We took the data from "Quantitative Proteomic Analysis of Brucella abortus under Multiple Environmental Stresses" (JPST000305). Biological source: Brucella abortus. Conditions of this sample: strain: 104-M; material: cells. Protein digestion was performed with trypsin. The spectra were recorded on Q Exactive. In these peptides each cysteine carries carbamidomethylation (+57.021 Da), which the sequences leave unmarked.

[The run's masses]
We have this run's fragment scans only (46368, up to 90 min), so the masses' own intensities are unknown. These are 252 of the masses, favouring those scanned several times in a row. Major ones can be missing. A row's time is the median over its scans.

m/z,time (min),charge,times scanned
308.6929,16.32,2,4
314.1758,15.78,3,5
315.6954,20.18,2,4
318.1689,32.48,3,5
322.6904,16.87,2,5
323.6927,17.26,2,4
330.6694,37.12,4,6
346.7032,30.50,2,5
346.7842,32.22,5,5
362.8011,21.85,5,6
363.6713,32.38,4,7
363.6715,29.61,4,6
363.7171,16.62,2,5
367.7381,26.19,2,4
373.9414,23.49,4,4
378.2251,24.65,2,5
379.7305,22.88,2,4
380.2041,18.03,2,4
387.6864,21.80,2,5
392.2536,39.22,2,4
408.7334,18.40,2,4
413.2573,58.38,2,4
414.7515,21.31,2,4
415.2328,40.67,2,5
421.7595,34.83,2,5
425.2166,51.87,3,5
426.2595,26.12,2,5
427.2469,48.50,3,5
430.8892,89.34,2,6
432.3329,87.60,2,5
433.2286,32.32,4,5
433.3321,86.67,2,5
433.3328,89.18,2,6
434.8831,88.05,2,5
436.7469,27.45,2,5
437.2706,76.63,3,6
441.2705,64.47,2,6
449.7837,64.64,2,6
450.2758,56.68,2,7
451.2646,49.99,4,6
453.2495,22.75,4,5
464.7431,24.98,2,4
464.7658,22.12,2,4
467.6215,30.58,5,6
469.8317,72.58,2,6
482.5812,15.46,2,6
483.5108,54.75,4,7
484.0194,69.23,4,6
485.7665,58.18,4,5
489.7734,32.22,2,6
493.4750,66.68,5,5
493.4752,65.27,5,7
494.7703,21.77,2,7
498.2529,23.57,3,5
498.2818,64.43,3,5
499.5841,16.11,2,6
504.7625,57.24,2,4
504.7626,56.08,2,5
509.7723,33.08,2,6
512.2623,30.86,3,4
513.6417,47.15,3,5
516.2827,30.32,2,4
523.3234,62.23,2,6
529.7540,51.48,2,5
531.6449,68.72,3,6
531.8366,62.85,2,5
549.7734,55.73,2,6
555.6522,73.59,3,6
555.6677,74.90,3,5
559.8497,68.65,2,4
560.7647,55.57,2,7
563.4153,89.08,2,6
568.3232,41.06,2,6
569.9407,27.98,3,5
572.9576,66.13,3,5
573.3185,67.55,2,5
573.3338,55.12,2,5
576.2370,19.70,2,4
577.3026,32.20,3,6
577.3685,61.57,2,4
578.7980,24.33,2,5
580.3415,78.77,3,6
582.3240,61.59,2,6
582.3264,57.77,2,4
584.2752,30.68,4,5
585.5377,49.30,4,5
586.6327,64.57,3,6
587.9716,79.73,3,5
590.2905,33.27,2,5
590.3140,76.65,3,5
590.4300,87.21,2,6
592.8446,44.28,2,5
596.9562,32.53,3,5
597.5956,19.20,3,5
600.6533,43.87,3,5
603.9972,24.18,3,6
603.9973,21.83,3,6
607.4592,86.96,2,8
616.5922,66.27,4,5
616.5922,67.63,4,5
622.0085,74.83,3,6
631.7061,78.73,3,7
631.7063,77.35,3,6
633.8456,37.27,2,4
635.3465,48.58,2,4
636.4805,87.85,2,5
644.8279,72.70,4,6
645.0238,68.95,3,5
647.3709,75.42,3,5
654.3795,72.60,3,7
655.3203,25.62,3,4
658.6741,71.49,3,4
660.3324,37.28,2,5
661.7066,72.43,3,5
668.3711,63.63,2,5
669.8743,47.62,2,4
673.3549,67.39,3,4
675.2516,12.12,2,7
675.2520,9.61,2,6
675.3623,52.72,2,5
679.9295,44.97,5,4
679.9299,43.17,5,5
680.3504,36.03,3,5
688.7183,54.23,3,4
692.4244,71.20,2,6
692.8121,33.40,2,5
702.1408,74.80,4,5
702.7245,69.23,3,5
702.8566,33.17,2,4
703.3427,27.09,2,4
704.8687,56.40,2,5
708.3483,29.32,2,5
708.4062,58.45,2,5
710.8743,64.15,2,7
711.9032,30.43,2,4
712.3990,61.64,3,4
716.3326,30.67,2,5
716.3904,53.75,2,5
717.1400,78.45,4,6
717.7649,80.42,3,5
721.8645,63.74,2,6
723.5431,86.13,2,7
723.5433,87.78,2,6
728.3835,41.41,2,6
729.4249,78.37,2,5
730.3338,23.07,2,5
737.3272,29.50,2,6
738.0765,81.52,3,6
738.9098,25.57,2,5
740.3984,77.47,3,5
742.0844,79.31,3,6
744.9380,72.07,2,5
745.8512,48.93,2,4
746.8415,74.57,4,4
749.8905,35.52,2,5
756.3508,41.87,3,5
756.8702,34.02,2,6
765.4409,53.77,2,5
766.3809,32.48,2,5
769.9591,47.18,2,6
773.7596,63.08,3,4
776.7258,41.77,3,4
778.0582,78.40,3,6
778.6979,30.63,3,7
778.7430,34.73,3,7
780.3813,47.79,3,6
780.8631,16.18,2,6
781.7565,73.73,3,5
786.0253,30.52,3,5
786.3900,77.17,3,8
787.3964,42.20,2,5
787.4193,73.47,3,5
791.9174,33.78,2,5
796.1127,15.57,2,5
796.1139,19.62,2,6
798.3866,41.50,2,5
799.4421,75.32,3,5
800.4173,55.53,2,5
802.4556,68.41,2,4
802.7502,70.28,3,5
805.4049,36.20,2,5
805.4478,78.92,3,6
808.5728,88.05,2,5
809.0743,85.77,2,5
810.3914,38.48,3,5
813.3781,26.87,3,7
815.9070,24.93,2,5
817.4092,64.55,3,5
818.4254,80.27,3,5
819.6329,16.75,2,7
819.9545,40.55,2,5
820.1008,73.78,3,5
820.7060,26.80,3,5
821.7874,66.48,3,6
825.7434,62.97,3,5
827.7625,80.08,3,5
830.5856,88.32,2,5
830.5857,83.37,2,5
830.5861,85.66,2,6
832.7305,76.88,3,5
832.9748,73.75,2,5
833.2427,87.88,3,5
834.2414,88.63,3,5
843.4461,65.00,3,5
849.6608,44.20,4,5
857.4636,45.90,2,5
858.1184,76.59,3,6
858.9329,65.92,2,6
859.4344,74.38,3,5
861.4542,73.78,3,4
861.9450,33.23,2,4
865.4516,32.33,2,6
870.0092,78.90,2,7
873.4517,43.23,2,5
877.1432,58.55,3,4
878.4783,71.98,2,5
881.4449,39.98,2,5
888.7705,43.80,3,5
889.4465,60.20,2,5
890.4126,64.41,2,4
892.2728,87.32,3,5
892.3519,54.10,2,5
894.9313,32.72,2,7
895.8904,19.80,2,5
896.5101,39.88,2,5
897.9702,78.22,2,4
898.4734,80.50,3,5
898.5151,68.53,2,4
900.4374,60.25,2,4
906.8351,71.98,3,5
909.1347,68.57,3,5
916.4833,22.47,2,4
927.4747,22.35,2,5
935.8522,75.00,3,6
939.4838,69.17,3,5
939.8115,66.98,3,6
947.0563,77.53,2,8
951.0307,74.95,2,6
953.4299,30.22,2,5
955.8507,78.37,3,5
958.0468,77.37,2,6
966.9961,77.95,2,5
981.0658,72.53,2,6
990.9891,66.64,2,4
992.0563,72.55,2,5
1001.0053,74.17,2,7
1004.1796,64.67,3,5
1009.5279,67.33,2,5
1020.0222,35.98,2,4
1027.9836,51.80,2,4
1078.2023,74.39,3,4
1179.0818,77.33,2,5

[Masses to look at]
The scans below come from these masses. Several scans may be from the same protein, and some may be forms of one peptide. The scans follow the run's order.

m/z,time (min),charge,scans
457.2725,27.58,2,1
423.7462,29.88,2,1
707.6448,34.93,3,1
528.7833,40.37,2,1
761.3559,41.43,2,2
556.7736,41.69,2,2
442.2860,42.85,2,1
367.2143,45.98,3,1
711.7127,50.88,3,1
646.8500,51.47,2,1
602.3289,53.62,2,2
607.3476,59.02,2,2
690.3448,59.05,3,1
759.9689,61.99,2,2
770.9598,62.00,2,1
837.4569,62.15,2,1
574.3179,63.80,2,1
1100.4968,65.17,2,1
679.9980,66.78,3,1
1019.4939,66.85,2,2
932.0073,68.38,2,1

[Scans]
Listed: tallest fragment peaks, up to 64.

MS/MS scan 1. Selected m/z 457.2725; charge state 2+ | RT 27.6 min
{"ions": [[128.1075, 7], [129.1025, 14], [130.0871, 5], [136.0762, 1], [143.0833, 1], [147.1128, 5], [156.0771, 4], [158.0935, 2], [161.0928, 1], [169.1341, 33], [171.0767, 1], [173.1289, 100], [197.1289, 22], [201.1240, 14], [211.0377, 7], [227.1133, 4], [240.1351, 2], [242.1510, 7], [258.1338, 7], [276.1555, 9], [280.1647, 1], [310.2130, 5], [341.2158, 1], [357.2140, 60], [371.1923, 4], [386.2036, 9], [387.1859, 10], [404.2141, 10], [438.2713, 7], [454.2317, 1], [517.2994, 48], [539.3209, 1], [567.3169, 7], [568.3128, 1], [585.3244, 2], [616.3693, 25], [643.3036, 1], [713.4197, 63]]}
Best match: TVPVIQEK
Chance of being right: 99%
Protein: Hypothetical thiamine-phosphate pyrophosphorylase (BruAb1_1692, Q57BH3)
Ions assigned: 129.1025 -> y1-H2O, 130.0871 -> y1-NH3, 147.1128 -> y1, 169.1341 -> internal VP-CO, 173.1289 -> a2, 197.1289 -> internal VP, 201.1240 -> b2, 242.1510 -> internal IQ, 276.1555 -> y2, 280.1647 -> b3-H2O, 310.2130 -> internal PVI, 341.2158 -> internal VIQ, 357.2140 -> y6²⁺, 371.1923 -> internal IQE, 386.2036 -> y3-H2O, 387.1859 -> y3-NH3, 404.2141 -> y3, 438.2713 -> internal PVIQ, 517.2994 -> y4, 567.3169 -> internal PVIQE, 616.3693 -> y5, 713.4197 -> y6

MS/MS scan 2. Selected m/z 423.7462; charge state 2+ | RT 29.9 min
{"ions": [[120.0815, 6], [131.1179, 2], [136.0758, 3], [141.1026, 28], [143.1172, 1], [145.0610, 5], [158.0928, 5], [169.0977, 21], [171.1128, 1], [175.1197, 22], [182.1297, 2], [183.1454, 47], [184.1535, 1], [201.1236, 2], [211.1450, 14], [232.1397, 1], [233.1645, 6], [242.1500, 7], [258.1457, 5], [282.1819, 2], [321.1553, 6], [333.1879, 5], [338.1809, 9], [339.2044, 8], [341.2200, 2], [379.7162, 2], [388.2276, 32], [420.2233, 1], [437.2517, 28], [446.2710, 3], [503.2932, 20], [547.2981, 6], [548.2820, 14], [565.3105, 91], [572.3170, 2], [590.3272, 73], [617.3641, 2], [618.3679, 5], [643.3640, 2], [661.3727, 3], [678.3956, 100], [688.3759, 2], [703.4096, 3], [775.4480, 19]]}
Best match: APLQVYR
Chance of being right: 99%
Protein: Transcriptional regulator, Fur family (BruAb2_1062, Q576J8)
Ions assigned: 136.0758 -> immonium Y, 141.1026 -> a2, 158.0928 -> y1-NH3, 169.0977 -> b2, 175.1197 -> y1, 211.1450 -> internal PL, 242.1500 -> internal LQ, 282.1819 -> b3, 321.1553 -> y2-NH3, 338.1809 -> y2, 339.2044 -> internal PLQ, 341.2200 -> internal LQV, 379.7162 -> y6-NH3²⁺, 388.2276 -> y6²⁺, 420.2233 -> y3-NH3, 437.2517 -> y3, 547.2981 -> y4-H2O, 548.2820 -> y4-NH3, 565.3105 -> y4, 661.3727 -> y5-NH3, 678.3956 -> y5, 775.4480 -> y6
Further peaks fit a co-eluting peptide: SGISGLTGR/2 at m/z 424.24, with 145.0610 -> b2, 232.1397 -> y2, 258.1457 -> b3, 333.1879 -> y3, 446.2710 -> y4, 503.2932 -> y5, 590.3272 -> y6, 703.4096 -> y7

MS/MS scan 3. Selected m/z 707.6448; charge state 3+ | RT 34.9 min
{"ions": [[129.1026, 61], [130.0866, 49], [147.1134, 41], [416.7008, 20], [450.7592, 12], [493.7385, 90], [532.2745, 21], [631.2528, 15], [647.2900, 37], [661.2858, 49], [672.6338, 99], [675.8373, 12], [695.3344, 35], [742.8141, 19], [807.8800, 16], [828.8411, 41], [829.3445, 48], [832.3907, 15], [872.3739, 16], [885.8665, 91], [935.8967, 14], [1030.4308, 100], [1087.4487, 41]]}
Best match: not identified

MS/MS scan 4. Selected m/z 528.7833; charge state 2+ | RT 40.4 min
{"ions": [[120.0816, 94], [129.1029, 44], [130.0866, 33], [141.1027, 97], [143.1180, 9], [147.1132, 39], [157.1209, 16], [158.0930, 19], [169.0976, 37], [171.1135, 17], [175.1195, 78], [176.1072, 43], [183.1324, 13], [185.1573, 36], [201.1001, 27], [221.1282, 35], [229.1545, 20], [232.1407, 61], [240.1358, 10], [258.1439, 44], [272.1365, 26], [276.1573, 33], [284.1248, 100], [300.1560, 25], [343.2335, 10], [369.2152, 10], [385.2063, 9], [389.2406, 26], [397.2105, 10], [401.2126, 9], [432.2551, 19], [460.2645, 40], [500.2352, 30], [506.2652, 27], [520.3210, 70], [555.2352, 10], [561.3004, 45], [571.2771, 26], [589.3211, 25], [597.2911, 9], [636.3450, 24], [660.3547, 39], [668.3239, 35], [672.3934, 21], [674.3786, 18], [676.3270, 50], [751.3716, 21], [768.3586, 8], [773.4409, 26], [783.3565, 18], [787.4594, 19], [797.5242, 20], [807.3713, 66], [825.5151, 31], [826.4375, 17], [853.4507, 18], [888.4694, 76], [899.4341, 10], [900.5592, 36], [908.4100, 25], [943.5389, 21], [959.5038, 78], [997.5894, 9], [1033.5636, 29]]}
Best match: PADLAEAIEK
Chance of being right: 99%
Protein: Hypothetical thiamine-phosphate pyrophosphorylase (BruAb1_1692, Q57BH3)
Ions assigned: 129.1029 -> y1-H2O, 130.0866 -> y1-NH3, 141.1027 -> a2, 147.1132 -> y1, 169.0976 -> b2, 258.1439 -> y2-H2O, 276.1573 -> y2, 284.1248 -> b3, 300.1560 -> internal ADL, 369.2152 -> a4, 385.2063 -> internal LAEA, 389.2406 -> y3, 397.2105 -> b4, 589.3211 -> y5, 597.2911 -> b6, 660.3547 -> y6, 668.3239 -> b7, 773.4409 -> y7, 888.4694 -> y8, 959.5038 -> y9

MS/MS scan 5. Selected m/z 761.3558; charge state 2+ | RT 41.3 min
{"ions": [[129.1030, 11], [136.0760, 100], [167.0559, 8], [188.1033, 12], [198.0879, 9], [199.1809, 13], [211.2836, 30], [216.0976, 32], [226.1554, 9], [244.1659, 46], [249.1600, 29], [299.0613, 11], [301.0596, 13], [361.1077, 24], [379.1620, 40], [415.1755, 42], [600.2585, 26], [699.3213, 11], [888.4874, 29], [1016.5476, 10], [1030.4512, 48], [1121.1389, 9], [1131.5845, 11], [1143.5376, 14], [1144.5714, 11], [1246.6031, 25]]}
Best match: none found

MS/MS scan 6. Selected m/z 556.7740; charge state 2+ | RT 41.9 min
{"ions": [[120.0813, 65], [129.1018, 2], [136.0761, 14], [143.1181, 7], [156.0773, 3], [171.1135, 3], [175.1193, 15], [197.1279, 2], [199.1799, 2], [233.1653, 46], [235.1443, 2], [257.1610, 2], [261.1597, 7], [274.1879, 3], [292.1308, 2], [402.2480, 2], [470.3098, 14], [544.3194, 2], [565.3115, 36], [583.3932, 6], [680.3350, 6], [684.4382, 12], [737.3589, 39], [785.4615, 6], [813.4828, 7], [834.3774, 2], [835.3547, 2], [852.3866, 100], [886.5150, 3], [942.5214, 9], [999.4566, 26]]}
Best match: LFDGDYQVR
Chance of being right: 99%
Protein: Ribosomal RNA large subunit methyltransferase J (rlmJ, Q57E35)
Ions assigned: 120.0813 -> immonium F, 136.0761 -> immonium Y, 175.1193 -> y1, 233.1653 -> a2, 257.1610 -> y2-NH3, 261.1597 -> b2, 274.1879 -> y2, 292.1308 -> internal YQ, 402.2480 -> y3, 565.3115 -> y4, 680.3350 -> y5, 737.3589 -> y6, 834.3774 -> y7-H2O, 835.3547 -> y7-NH3, 852.3866 -> y7, 999.4566 -> y8
Further peaks fit a co-eluting peptide: AVETEIPVVR/2 at m/z 556.82, with 171.1135 -> b2, 470.3098 -> y4, 583.3932 -> y5, 813.4828 -> y7, 942.5214 -> y8

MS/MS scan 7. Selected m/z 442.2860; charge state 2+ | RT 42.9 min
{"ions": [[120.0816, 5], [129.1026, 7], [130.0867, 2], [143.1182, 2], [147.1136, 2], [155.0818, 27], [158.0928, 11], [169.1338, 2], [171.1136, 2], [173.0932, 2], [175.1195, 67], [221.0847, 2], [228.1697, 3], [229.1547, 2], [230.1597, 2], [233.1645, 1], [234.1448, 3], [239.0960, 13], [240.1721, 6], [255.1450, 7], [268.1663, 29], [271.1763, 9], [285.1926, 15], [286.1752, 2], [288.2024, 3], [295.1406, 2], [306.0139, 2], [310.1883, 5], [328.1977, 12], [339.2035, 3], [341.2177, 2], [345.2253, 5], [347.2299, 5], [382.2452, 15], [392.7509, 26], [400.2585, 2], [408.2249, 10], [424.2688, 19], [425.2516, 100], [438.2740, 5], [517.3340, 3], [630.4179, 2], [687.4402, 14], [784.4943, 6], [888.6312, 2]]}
Best match: VPGLAVISK
Chance of being right: 90%
Protein: Peptide peptide ABC transporter, periplasmic peptide-binding protein (BruAb2_0446, Q578R4)
Ions assigned: 129.1026 -> y1-H2O, 130.0867 -> y1-NH3, 147.1136 -> y1, 169.1338 -> a2, 234.1448 -> y2, 347.2299 -> y3, 392.7509 -> y8²⁺, 438.2740 -> b5, 517.3340 -> y5, 630.4179 -> y6, 687.4402 -> y7, 784.4943 -> y8

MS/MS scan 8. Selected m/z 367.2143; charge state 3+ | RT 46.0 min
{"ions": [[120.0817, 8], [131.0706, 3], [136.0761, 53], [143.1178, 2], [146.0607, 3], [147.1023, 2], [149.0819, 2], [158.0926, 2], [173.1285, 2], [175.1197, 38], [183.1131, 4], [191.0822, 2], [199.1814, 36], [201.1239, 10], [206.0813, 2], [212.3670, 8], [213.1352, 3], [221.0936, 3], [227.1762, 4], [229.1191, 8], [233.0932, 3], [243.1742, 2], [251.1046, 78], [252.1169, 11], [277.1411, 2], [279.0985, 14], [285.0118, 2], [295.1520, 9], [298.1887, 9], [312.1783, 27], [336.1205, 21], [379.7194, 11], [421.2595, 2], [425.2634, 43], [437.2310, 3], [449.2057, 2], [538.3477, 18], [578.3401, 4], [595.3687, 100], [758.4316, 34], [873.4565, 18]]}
Best match: LLDYGLIHR
Chance of being right: 99%
Protein: Transcriptional regulator, Fur family (BruAb2_1062, Q576J8)
Ions assigned: 136.0761 -> immonium Y, 158.0926 -> y1-NH3, 175.1197 -> y1, 199.1814 -> a2, 201.1239 -> internal LD-CO, 213.1352 -> y3²⁺, 221.0936 -> internal YG, 227.1762 -> b2, 229.1191 -> internal LD, 251.1046 -> internal DY-CO, 279.0985 -> internal DY, 295.1520 -> y2-NH3, 298.1887 -> y5²⁺, 312.1783 -> y2, 336.1205 -> internal DYG, 379.7194 -> y6²⁺, 421.2595 -> internal GLIH, 425.2634 -> y3, 437.2310 -> y7²⁺, 449.2057 -> internal LDYG, 538.3477 -> y4, 578.3401 -> y5-NH3, 595.3687 -> y5, 758.4316 -> y6, 873.4565 -> y7

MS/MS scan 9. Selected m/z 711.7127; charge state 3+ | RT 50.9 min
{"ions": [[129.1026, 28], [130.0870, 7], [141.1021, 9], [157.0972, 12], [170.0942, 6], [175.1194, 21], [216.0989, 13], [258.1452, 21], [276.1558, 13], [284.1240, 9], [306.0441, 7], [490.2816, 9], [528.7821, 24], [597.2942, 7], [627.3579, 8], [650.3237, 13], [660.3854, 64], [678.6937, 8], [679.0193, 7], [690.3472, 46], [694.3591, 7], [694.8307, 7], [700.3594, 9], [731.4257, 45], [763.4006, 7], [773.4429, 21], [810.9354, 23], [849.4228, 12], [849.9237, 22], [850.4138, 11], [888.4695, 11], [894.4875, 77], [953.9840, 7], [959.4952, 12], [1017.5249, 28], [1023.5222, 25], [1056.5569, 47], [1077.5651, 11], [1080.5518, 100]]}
Compared with scan 4, this peptide measures about 1076.56 Da heavier. Recurring here: that scan's y2, y7, y8 and y9.
Best match: VGADGIHIEGKPADLAEAIEK
Chance of being right: 99%
Protein: Hypothetical thiamine-phosphate pyrophosphorylase (BruAb1_1692, Q57BH3)
Ions assigned: 129.1026 -> a2, 130.0870 -> y1-NH3, 157.0972 -> b2, 258.1452 -> y2-H2O, 276.1558 -> y2, 284.1240 -> internal PAD, 528.7821 -> y10²⁺, 650.3237 -> b7, 763.4006 -> b8, 773.4429 -> y7, 810.9354 -> y15²⁺, 888.4695 -> y8, 959.4952 -> y9, 1017.5249 -> y20²⁺, 1056.5569 -> y10, 1077.5651 -> b11

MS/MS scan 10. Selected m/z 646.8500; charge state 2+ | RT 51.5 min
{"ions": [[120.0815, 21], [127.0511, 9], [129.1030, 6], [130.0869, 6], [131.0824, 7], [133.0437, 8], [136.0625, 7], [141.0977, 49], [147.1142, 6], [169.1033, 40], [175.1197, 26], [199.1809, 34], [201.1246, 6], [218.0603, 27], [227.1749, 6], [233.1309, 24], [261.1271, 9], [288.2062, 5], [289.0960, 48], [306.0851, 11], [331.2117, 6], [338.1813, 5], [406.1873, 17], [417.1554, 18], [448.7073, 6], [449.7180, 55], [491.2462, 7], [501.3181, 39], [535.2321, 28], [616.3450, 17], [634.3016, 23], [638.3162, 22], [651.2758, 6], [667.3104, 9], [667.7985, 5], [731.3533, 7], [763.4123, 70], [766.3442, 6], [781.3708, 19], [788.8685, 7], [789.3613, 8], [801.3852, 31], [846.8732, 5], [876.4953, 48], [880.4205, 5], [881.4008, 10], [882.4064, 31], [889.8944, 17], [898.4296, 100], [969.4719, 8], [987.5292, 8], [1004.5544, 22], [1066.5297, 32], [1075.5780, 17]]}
Best match: LLPAPYFNETK
Chance of being right: 99%
Protein: Peptide peptide ABC transporter, periplasmic peptide-binding protein (BruAb2_0446, Q578R4)
Ions assigned: 120.0815 -> immonium F, 129.1030 -> y1-H2O, 130.0869 -> y1-NH3, 147.1142 -> y1, 199.1809 -> a2, 227.1749 -> b2, 449.7180 -> y7²⁺, 491.2462 -> y4, 638.3162 -> y5, 651.2758 -> internal PYFNE, 801.3852 -> y6, 880.4205 -> y7-H2O, 881.4008 -> y7-NH3, 898.4296 -> y7, 969.4719 -> y8, 1066.5297 -> y9

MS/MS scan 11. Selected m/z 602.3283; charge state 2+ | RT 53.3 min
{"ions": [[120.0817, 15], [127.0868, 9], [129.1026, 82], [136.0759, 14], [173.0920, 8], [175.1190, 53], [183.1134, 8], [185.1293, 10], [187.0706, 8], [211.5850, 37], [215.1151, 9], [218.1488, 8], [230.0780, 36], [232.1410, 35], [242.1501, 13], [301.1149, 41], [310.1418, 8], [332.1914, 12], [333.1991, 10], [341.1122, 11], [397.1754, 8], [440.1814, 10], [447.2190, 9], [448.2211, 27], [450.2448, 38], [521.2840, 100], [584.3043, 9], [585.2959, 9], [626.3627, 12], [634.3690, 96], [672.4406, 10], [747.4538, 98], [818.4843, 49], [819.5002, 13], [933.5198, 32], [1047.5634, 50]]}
Best match: GVNDALIAFQR
Chance of being right: 99%
Protein: Uncharacterized protein (BruAb1_0349, Q57F35)
Ions assigned: 120.0817 -> immonium F, 129.1026 -> a2, 175.1190 -> y1, 185.1293 -> internal AL, 187.0706 -> internal DA, 230.0780 -> internal ND, 301.1149 -> internal NDA, 440.1814 -> b5-NH3, 450.2448 -> y3, 521.2840 -> y4, 634.3690 -> y5, 747.4538 -> y6, 818.4843 -> y7, 933.5198 -> y8, 1047.5634 -> y9

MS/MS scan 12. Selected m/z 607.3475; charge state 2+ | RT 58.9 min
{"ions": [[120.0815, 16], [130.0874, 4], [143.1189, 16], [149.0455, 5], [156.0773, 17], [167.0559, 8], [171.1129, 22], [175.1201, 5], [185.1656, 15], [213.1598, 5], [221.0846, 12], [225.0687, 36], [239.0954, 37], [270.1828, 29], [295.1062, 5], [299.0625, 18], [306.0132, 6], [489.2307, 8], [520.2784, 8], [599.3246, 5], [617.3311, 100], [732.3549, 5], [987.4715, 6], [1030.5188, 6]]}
Best match: GLVLVDPPFEK
Chance of being right: 99%
Protein: Ribosomal RNA large subunit methyltransferase J (rlmJ, Q57E35)
Ions assigned: 120.0815 -> immonium F, 130.0874 -> y1-NH3, 143.1189 -> a2, 171.1129 -> b2, 185.1656 -> internal LV-CO, 213.1598 -> internal LV, 270.1828 -> b3, 520.2784 -> y4, 599.3246 -> y5-H2O, 617.3311 -> y5, 732.3549 -> y6

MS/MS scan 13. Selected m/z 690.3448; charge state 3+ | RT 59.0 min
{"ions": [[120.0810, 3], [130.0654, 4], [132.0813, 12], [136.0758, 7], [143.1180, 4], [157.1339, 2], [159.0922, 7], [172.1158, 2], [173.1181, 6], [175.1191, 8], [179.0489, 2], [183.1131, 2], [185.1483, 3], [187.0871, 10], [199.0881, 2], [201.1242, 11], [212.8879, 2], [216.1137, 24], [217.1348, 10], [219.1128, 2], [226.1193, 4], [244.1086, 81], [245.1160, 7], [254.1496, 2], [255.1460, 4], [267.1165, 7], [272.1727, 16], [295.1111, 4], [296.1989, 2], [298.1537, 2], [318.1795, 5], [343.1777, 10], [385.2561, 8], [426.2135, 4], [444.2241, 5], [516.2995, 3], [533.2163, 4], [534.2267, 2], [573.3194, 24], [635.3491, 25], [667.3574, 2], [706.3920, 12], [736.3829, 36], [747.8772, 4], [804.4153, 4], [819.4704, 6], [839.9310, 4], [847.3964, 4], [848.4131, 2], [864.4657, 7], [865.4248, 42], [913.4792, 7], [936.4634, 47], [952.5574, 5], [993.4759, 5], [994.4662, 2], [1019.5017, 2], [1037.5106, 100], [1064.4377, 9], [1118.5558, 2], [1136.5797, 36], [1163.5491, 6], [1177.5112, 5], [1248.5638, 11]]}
Best match: AVYTDHDFDLAIAPTVYR picked at isotope +2
Chance of being right: 45%
Protein: Peptide peptide ABC transporter, periplasmic peptide-binding protein (BruAb2_0446, Q578R4), if the peptide is right
Ions assigned: 120.0810 -> immonium F, 136.0758 -> immonium Y, 143.1180 -> a2, 175.1191 -> y1, 318.1795 -> y5²⁺, 635.3491 -> y5, 706.3920 -> y6, 819.4704 -> y7, 865.4248 -> b16²⁺, 1064.4377 -> b9, 1177.5112 -> b10, 1248.5638 -> b11

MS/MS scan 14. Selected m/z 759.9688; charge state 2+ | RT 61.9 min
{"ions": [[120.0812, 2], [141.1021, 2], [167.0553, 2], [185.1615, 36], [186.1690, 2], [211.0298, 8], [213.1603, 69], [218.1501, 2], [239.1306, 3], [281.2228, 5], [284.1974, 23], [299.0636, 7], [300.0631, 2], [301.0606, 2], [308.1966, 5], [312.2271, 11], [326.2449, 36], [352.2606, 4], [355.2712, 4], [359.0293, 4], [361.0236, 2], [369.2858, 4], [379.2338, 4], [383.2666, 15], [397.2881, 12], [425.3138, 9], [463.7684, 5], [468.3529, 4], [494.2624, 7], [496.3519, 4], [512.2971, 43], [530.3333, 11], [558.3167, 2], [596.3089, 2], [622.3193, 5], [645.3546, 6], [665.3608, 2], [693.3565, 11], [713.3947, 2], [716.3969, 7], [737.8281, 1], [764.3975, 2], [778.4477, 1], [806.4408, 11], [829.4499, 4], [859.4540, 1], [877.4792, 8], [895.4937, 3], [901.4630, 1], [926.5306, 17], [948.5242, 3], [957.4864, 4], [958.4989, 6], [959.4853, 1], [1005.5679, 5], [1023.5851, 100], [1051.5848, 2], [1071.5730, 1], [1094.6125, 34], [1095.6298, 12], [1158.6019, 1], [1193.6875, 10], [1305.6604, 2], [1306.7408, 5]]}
Best match: IVLVAPPIADGAALAK
Chance of being right: 99%
Protein: Hypothetical thiamine-phosphate pyrophosphorylase (BruAb1_1692, Q57BH3)
Ions assigned: 185.1615 -> a2, 213.1603 -> b2, 218.1501 -> y2, 284.1974 -> internal LVA, 308.1966 -> internal PPI, 312.2271 -> internal VLV, 326.2449 -> b3, 379.2338 -> internal APPI, 383.2666 -> internal VLVA, 425.3138 -> b4, 463.7684 -> y10²⁺, 468.3529 -> a5, 494.2624 -> internal PPIAD, 496.3519 -> b5, 512.2971 -> y11²⁺, 530.3333 -> y6, 645.3546 -> y7, 716.3969 -> y8, 926.5306 -> y10, 1005.5679 -> y11-H2O, 1023.5851 -> y11, 1094.6125 -> y12, 1193.6875 -> y13

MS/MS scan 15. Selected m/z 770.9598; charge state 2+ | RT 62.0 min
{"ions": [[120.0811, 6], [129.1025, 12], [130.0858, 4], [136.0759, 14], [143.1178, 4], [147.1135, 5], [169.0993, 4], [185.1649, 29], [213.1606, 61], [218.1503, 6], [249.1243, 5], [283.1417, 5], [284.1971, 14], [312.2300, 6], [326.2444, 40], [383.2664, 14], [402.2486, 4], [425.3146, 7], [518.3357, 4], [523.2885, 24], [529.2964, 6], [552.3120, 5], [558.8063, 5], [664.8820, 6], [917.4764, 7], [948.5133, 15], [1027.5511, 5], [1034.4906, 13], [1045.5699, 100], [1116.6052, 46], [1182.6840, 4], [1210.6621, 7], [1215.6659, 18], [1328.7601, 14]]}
Compared with scan 14, the neutral mass is about 21.98 Da heavier. Shared peaks include that scan's b2, b3, b4 and y2. Moved by the same mass, divided by the ion's charge: scan 14's y10 to 948.5133, y11 to 1045.5699, y11²⁺ to 523.2885, y12 to 1116.6052, y13 to 1215.6659.
Best match: IVLVAPPIADGAALAK with a sodium ion in place of a proton (+21.982 Da) (unlocalised)
Chance of being right: 90%
Protein: Hypothetical thiamine-phosphate pyrophosphorylase (BruAb1_1692, Q57BH3)
Ions assigned: 129.1025 -> y1-H2O, 130.0858 -> y1-NH3, 147.1135 -> y1, 169.0993 -> internal AP, 185.1649 -> a2, 213.1606 -> b2, 218.1503 -> y2, 284.1971 -> internal LVA, 312.2300 -> internal VLV, 326.2444 -> b3, 383.2664 -> internal VLVA, 425.3146 -> b4, 523.2885 -> y11²⁺, 558.8063 -> y12²⁺, 664.8820 -> y14²⁺, 948.5133 -> y10, 1027.5511 -> y11-H2O, 1045.5699 -> y11, 1116.6052 -> y12, 1215.6659 -> y13, 1328.7601 -> y14

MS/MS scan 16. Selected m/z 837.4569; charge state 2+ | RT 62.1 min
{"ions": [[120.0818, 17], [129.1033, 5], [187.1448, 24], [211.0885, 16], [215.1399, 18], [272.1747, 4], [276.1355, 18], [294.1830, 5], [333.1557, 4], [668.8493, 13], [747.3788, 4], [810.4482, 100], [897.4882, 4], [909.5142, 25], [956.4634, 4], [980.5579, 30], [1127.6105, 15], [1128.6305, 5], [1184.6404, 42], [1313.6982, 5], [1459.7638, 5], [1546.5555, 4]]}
Best match: TIFQGFAVPSTGPVPR
Chance of being right: 90%
Protein: Peptide peptide ABC transporter, periplasmic peptide-binding protein (BruAb2_0446, Q578R4)
Ions assigned: 120.0818 -> immonium F, 187.1448 -> a2, 215.1399 -> b2, 272.1747 -> y2, 276.1355 -> internal FQ, 294.1830 -> internal PVP, 333.1557 -> internal FQG, 747.3788 -> b7-H2O, 810.4482 -> y8, 909.5142 -> y9, 980.5579 -> y10, 1127.6105 -> y11, 1184.6404 -> y12, 1459.7638 -> y14

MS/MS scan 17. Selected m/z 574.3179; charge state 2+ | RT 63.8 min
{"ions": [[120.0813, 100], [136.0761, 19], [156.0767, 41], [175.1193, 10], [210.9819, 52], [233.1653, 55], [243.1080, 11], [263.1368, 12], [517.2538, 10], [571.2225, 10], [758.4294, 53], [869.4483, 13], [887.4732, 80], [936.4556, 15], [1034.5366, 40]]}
Best match: LFEGNWILR
Chance of being right: 95%
Protein: Transcriptional regulator, LysR family (BruAb1_0029, Q57FY4)
Ions assigned: 120.0813 -> immonium F, 175.1193 -> y1, 233.1653 -> a2, 758.4294 -> y6, 869.4483 -> y7-H2O, 887.4732 -> y7, 1034.5366 -> y8

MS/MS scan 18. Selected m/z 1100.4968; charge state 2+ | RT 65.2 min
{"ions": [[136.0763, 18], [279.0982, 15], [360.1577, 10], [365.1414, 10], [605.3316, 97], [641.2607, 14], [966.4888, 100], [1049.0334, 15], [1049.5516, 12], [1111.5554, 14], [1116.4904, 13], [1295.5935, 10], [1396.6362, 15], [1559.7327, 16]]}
Best match: YDSQFYTDDVPTYPFDVK
Chance of being right: 90%
Protein: Peptide peptide ABC transporter, periplasmic peptide-binding protein (BruAb2_0446, Q578R4)
Ions assigned: 136.0763 -> immonium Y, 279.0982 -> b2, 360.1577 -> internal PFD, 605.3316 -> y5, 641.2607 -> b5, 966.4888 -> y8, 1295.5935 -> y11, 1396.6362 -> y12, 1559.7327 -> y13

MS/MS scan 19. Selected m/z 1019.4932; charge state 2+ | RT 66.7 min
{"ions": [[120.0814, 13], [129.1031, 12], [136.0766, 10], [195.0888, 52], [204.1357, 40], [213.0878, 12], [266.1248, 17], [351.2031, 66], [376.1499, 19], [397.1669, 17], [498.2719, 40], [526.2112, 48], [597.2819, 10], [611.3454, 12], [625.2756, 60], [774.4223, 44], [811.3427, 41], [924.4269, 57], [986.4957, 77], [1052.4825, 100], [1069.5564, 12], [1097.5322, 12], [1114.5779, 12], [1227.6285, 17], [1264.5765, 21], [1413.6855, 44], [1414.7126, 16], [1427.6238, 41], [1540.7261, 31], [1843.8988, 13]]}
Best match: HGAMEVGELQPDYLFFGK
Chance of being right: 99%
Protein: Hypothetical thiamine-phosphate pyrophosphorylase (BruAb1_1692, Q57BH3)
Ions assigned: 120.0814 -> immonium F, 129.1031 -> y1-H2O, 136.0766 -> immonium Y, 195.0888 -> b2, 204.1357 -> y2, 213.0878 -> internal PD, 266.1248 -> b3, 351.2031 -> y3, 376.1499 -> internal PDY, 397.1669 -> b4, 498.2719 -> y4, 526.2112 -> b5, 597.2819 -> a6, 611.3454 -> y5, 625.2756 -> b6, 774.4223 -> y6, 811.3427 -> b8, 924.4269 -> b9, 986.4957 -> y8, 1052.4825 -> b10, 1097.5322 -> y9-NH3, 1114.5779 -> y9, 1227.6285 -> y10, 1264.5765 -> b12, 1413.6855 -> y12, 1427.6238 -> b13, 1540.7261 -> b14, 1843.8988 -> y16

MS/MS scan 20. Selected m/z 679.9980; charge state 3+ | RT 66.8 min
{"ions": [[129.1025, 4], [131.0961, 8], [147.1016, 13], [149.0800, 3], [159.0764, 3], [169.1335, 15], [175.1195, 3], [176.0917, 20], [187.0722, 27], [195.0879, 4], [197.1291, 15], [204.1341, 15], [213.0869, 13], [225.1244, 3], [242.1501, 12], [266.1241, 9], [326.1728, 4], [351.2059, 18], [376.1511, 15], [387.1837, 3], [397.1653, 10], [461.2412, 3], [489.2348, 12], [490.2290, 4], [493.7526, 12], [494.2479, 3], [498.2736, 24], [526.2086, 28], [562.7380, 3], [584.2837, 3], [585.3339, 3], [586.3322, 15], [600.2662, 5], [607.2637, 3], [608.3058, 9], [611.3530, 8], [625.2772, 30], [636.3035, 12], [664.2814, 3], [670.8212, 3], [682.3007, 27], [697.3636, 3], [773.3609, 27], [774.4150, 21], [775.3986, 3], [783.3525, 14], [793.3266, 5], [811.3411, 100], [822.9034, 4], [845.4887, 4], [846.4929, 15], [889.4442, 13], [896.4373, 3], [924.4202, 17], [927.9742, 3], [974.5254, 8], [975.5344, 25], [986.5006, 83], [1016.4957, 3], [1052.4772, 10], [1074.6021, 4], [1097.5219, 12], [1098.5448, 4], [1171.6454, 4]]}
Same neutral mass as scan 19, at another charge and at about the same time. Recurring here: scan 19's b9, b10, y2, y3, y4, y5, y6 and y8.
Best match: HGAMEVGELQPDYLFFGK
Chance of being right: 99%
Protein: Hypothetical thiamine-phosphate pyrophosphorylase (BruAb1_1692, Q57BH3)
Ions assigned: 129.1025 -> y1-H2O, 159.0764 -> internal GE-CO, 187.0722 -> internal GE, 195.0879 -> b2, 204.1341 -> y2, 213.0869 -> internal PD, 242.1501 -> internal LQ, 266.1241 -> b3, 351.2059 -> y3, 376.1511 -> internal PDY, 397.1653 -> b4, 489.2348 -> internal PDYL, 493.7526 -> y8²⁺, 498.2736 -> y4, 526.2086 -> b5, 607.2637 -> b6-H2O, 611.3530 -> y5, 625.2772 -> b6, 636.3035 -> internal PDYLF, 664.2814 -> b7-H2O, 682.3007 -> b7, 774.4150 -> y6, 793.3266 -> b8-H2O, 811.3411 -> b8, 889.4442 -> y7, 924.4202 -> b9, 986.5006 -> y8, 1052.4772 -> b10, 1097.5219 -> y9-NH3

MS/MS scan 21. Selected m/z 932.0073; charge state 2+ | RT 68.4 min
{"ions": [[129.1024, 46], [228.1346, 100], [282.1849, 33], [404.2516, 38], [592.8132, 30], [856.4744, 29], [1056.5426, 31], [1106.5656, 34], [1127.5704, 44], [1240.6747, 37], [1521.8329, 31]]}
Best match: NLNPAIIASN[Deamidated]GVFFVASK
Chance of being right: 80%
Protein: Peptide peptide ABC transporter, periplasmic peptide-binding protein (BruAb2_0446, Q578R4), if the peptide is right
Ions assigned: 129.1024 -> y1-H2O, 228.1346 -> b2, 404.2516 -> y4, 1056.5426 -> y10, 1127.5704 -> y11, 1240.6747 -> y12, 1521.8329 -> y15

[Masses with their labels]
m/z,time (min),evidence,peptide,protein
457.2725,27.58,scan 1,TVPVIQEK,Hypothetical thiamine-phosphate pyrophosphorylase (Q57BH3)
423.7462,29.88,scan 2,APLQVYR,"Transcriptional regulator, Fur family (Q576J8)"
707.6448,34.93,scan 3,unknown,-
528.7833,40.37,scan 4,PADLAEAIEK,Hypothetical thiamine-phosphate pyrophosphorylase (Q57BH3)
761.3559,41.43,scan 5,unknown,-
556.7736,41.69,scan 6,LFDGDYQVR,rlmJ
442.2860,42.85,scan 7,VPGLAVISK,"Peptide peptide ABC transporter, periplasmic peptide-binding protein (Q578R4)"
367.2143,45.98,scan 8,LLDYGLIHR,"Transcriptional regulator, Fur family (Q576J8)"
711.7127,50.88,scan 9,VGADGIHIEGKPADLAEAIEK,Hypothetical thiamine-phosphate pyrophosphorylase (Q57BH3)
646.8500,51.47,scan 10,LLPAPYFNETK,"Peptide peptide ABC transporter, periplasmic peptide-binding protein (Q578R4)"
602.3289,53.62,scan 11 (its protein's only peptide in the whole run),GVNDALIAFQR,Uncharacterized protein (Q57F35) (rests on one peptide)
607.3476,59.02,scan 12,GLVLVDPPFEK,rlmJ
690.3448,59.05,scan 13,AVYTDHDFDLAIAPTVYR picked at isotope +2 (only a guess),"Peptide peptide ABC transporter, periplasmic peptide-binding protein (Q578R4), if the peptide is right"
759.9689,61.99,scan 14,IVLVAPPIADGAALAK,Hypothetical thiamine-phosphate pyrophosphorylase (Q57BH3)
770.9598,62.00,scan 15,IVLVAPPIADGAALAK with a sodium ion in place of a proton (+21.982 Da); the site is not settled,Hypothetical thiamine-phosphate pyrophosphorylase (Q57BH3)
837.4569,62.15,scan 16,TIFQGFAVPSTGPVPR,"Peptide peptide ABC transporter, periplasmic peptide-binding protein (Q578R4)"
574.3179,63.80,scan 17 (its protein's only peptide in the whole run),LFEGNWILR,"Transcriptional regulator, LysR family (Q57FY4) (rests on one peptide)"
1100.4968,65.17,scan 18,YDSQFYTDDVPTYPFDVK,"Peptide peptide ABC transporter, periplasmic peptide-binding protein (Q578R4)"
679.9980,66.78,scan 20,HGAMEVGELQPDYLFFGK,Hypothetical thiamine-phosphate pyrophosphorylase (Q57BH3)
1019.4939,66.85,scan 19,HGAMEVGELQPDYLFFGK,Hypothetical thiamine-phosphate pyrophosphorylase (Q57BH3)
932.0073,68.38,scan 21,NLNPAIIASN[Deamidated]GVFFVASK (uncertain),"Peptide peptide ABC transporter, periplasmic peptide-binding protein (Q578R4), if the peptide is right"

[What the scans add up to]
- Scans 1, 4, 9, 14, 15, 19 and 20: 5 peptides of Hypothetical thiamine-phosphate pyrophosphorylase (BruAb1_1692, Q57BH3). These scans cover residues 15-30, 63-70, 86-106 and 122-139 of its 221 residues.
- Scans 2 and 8: 2 peptides of Transcriptional regulator, Fur family (BruAb2_1062, Q576J8). These scans cover residues 47-53 and 58-66 of its 145 residues.
- Scans 6 and 12: 2 peptides of Ribosomal RNA large subunit methyltransferase J (rlmJ, Q57E35). These scans cover residues 136-144 and 165-175 of its 290 residues.
- Scans 7, 10, 16 and 18: 4 peptides of Peptide peptide ABC transporter, periplasmic peptide-binding protein (BruAb2_0446, Q578R4). These scans cover residues 272-280, 321-354 and 378-388 of its 537 residues. Scans 13 and 21 may belong here too.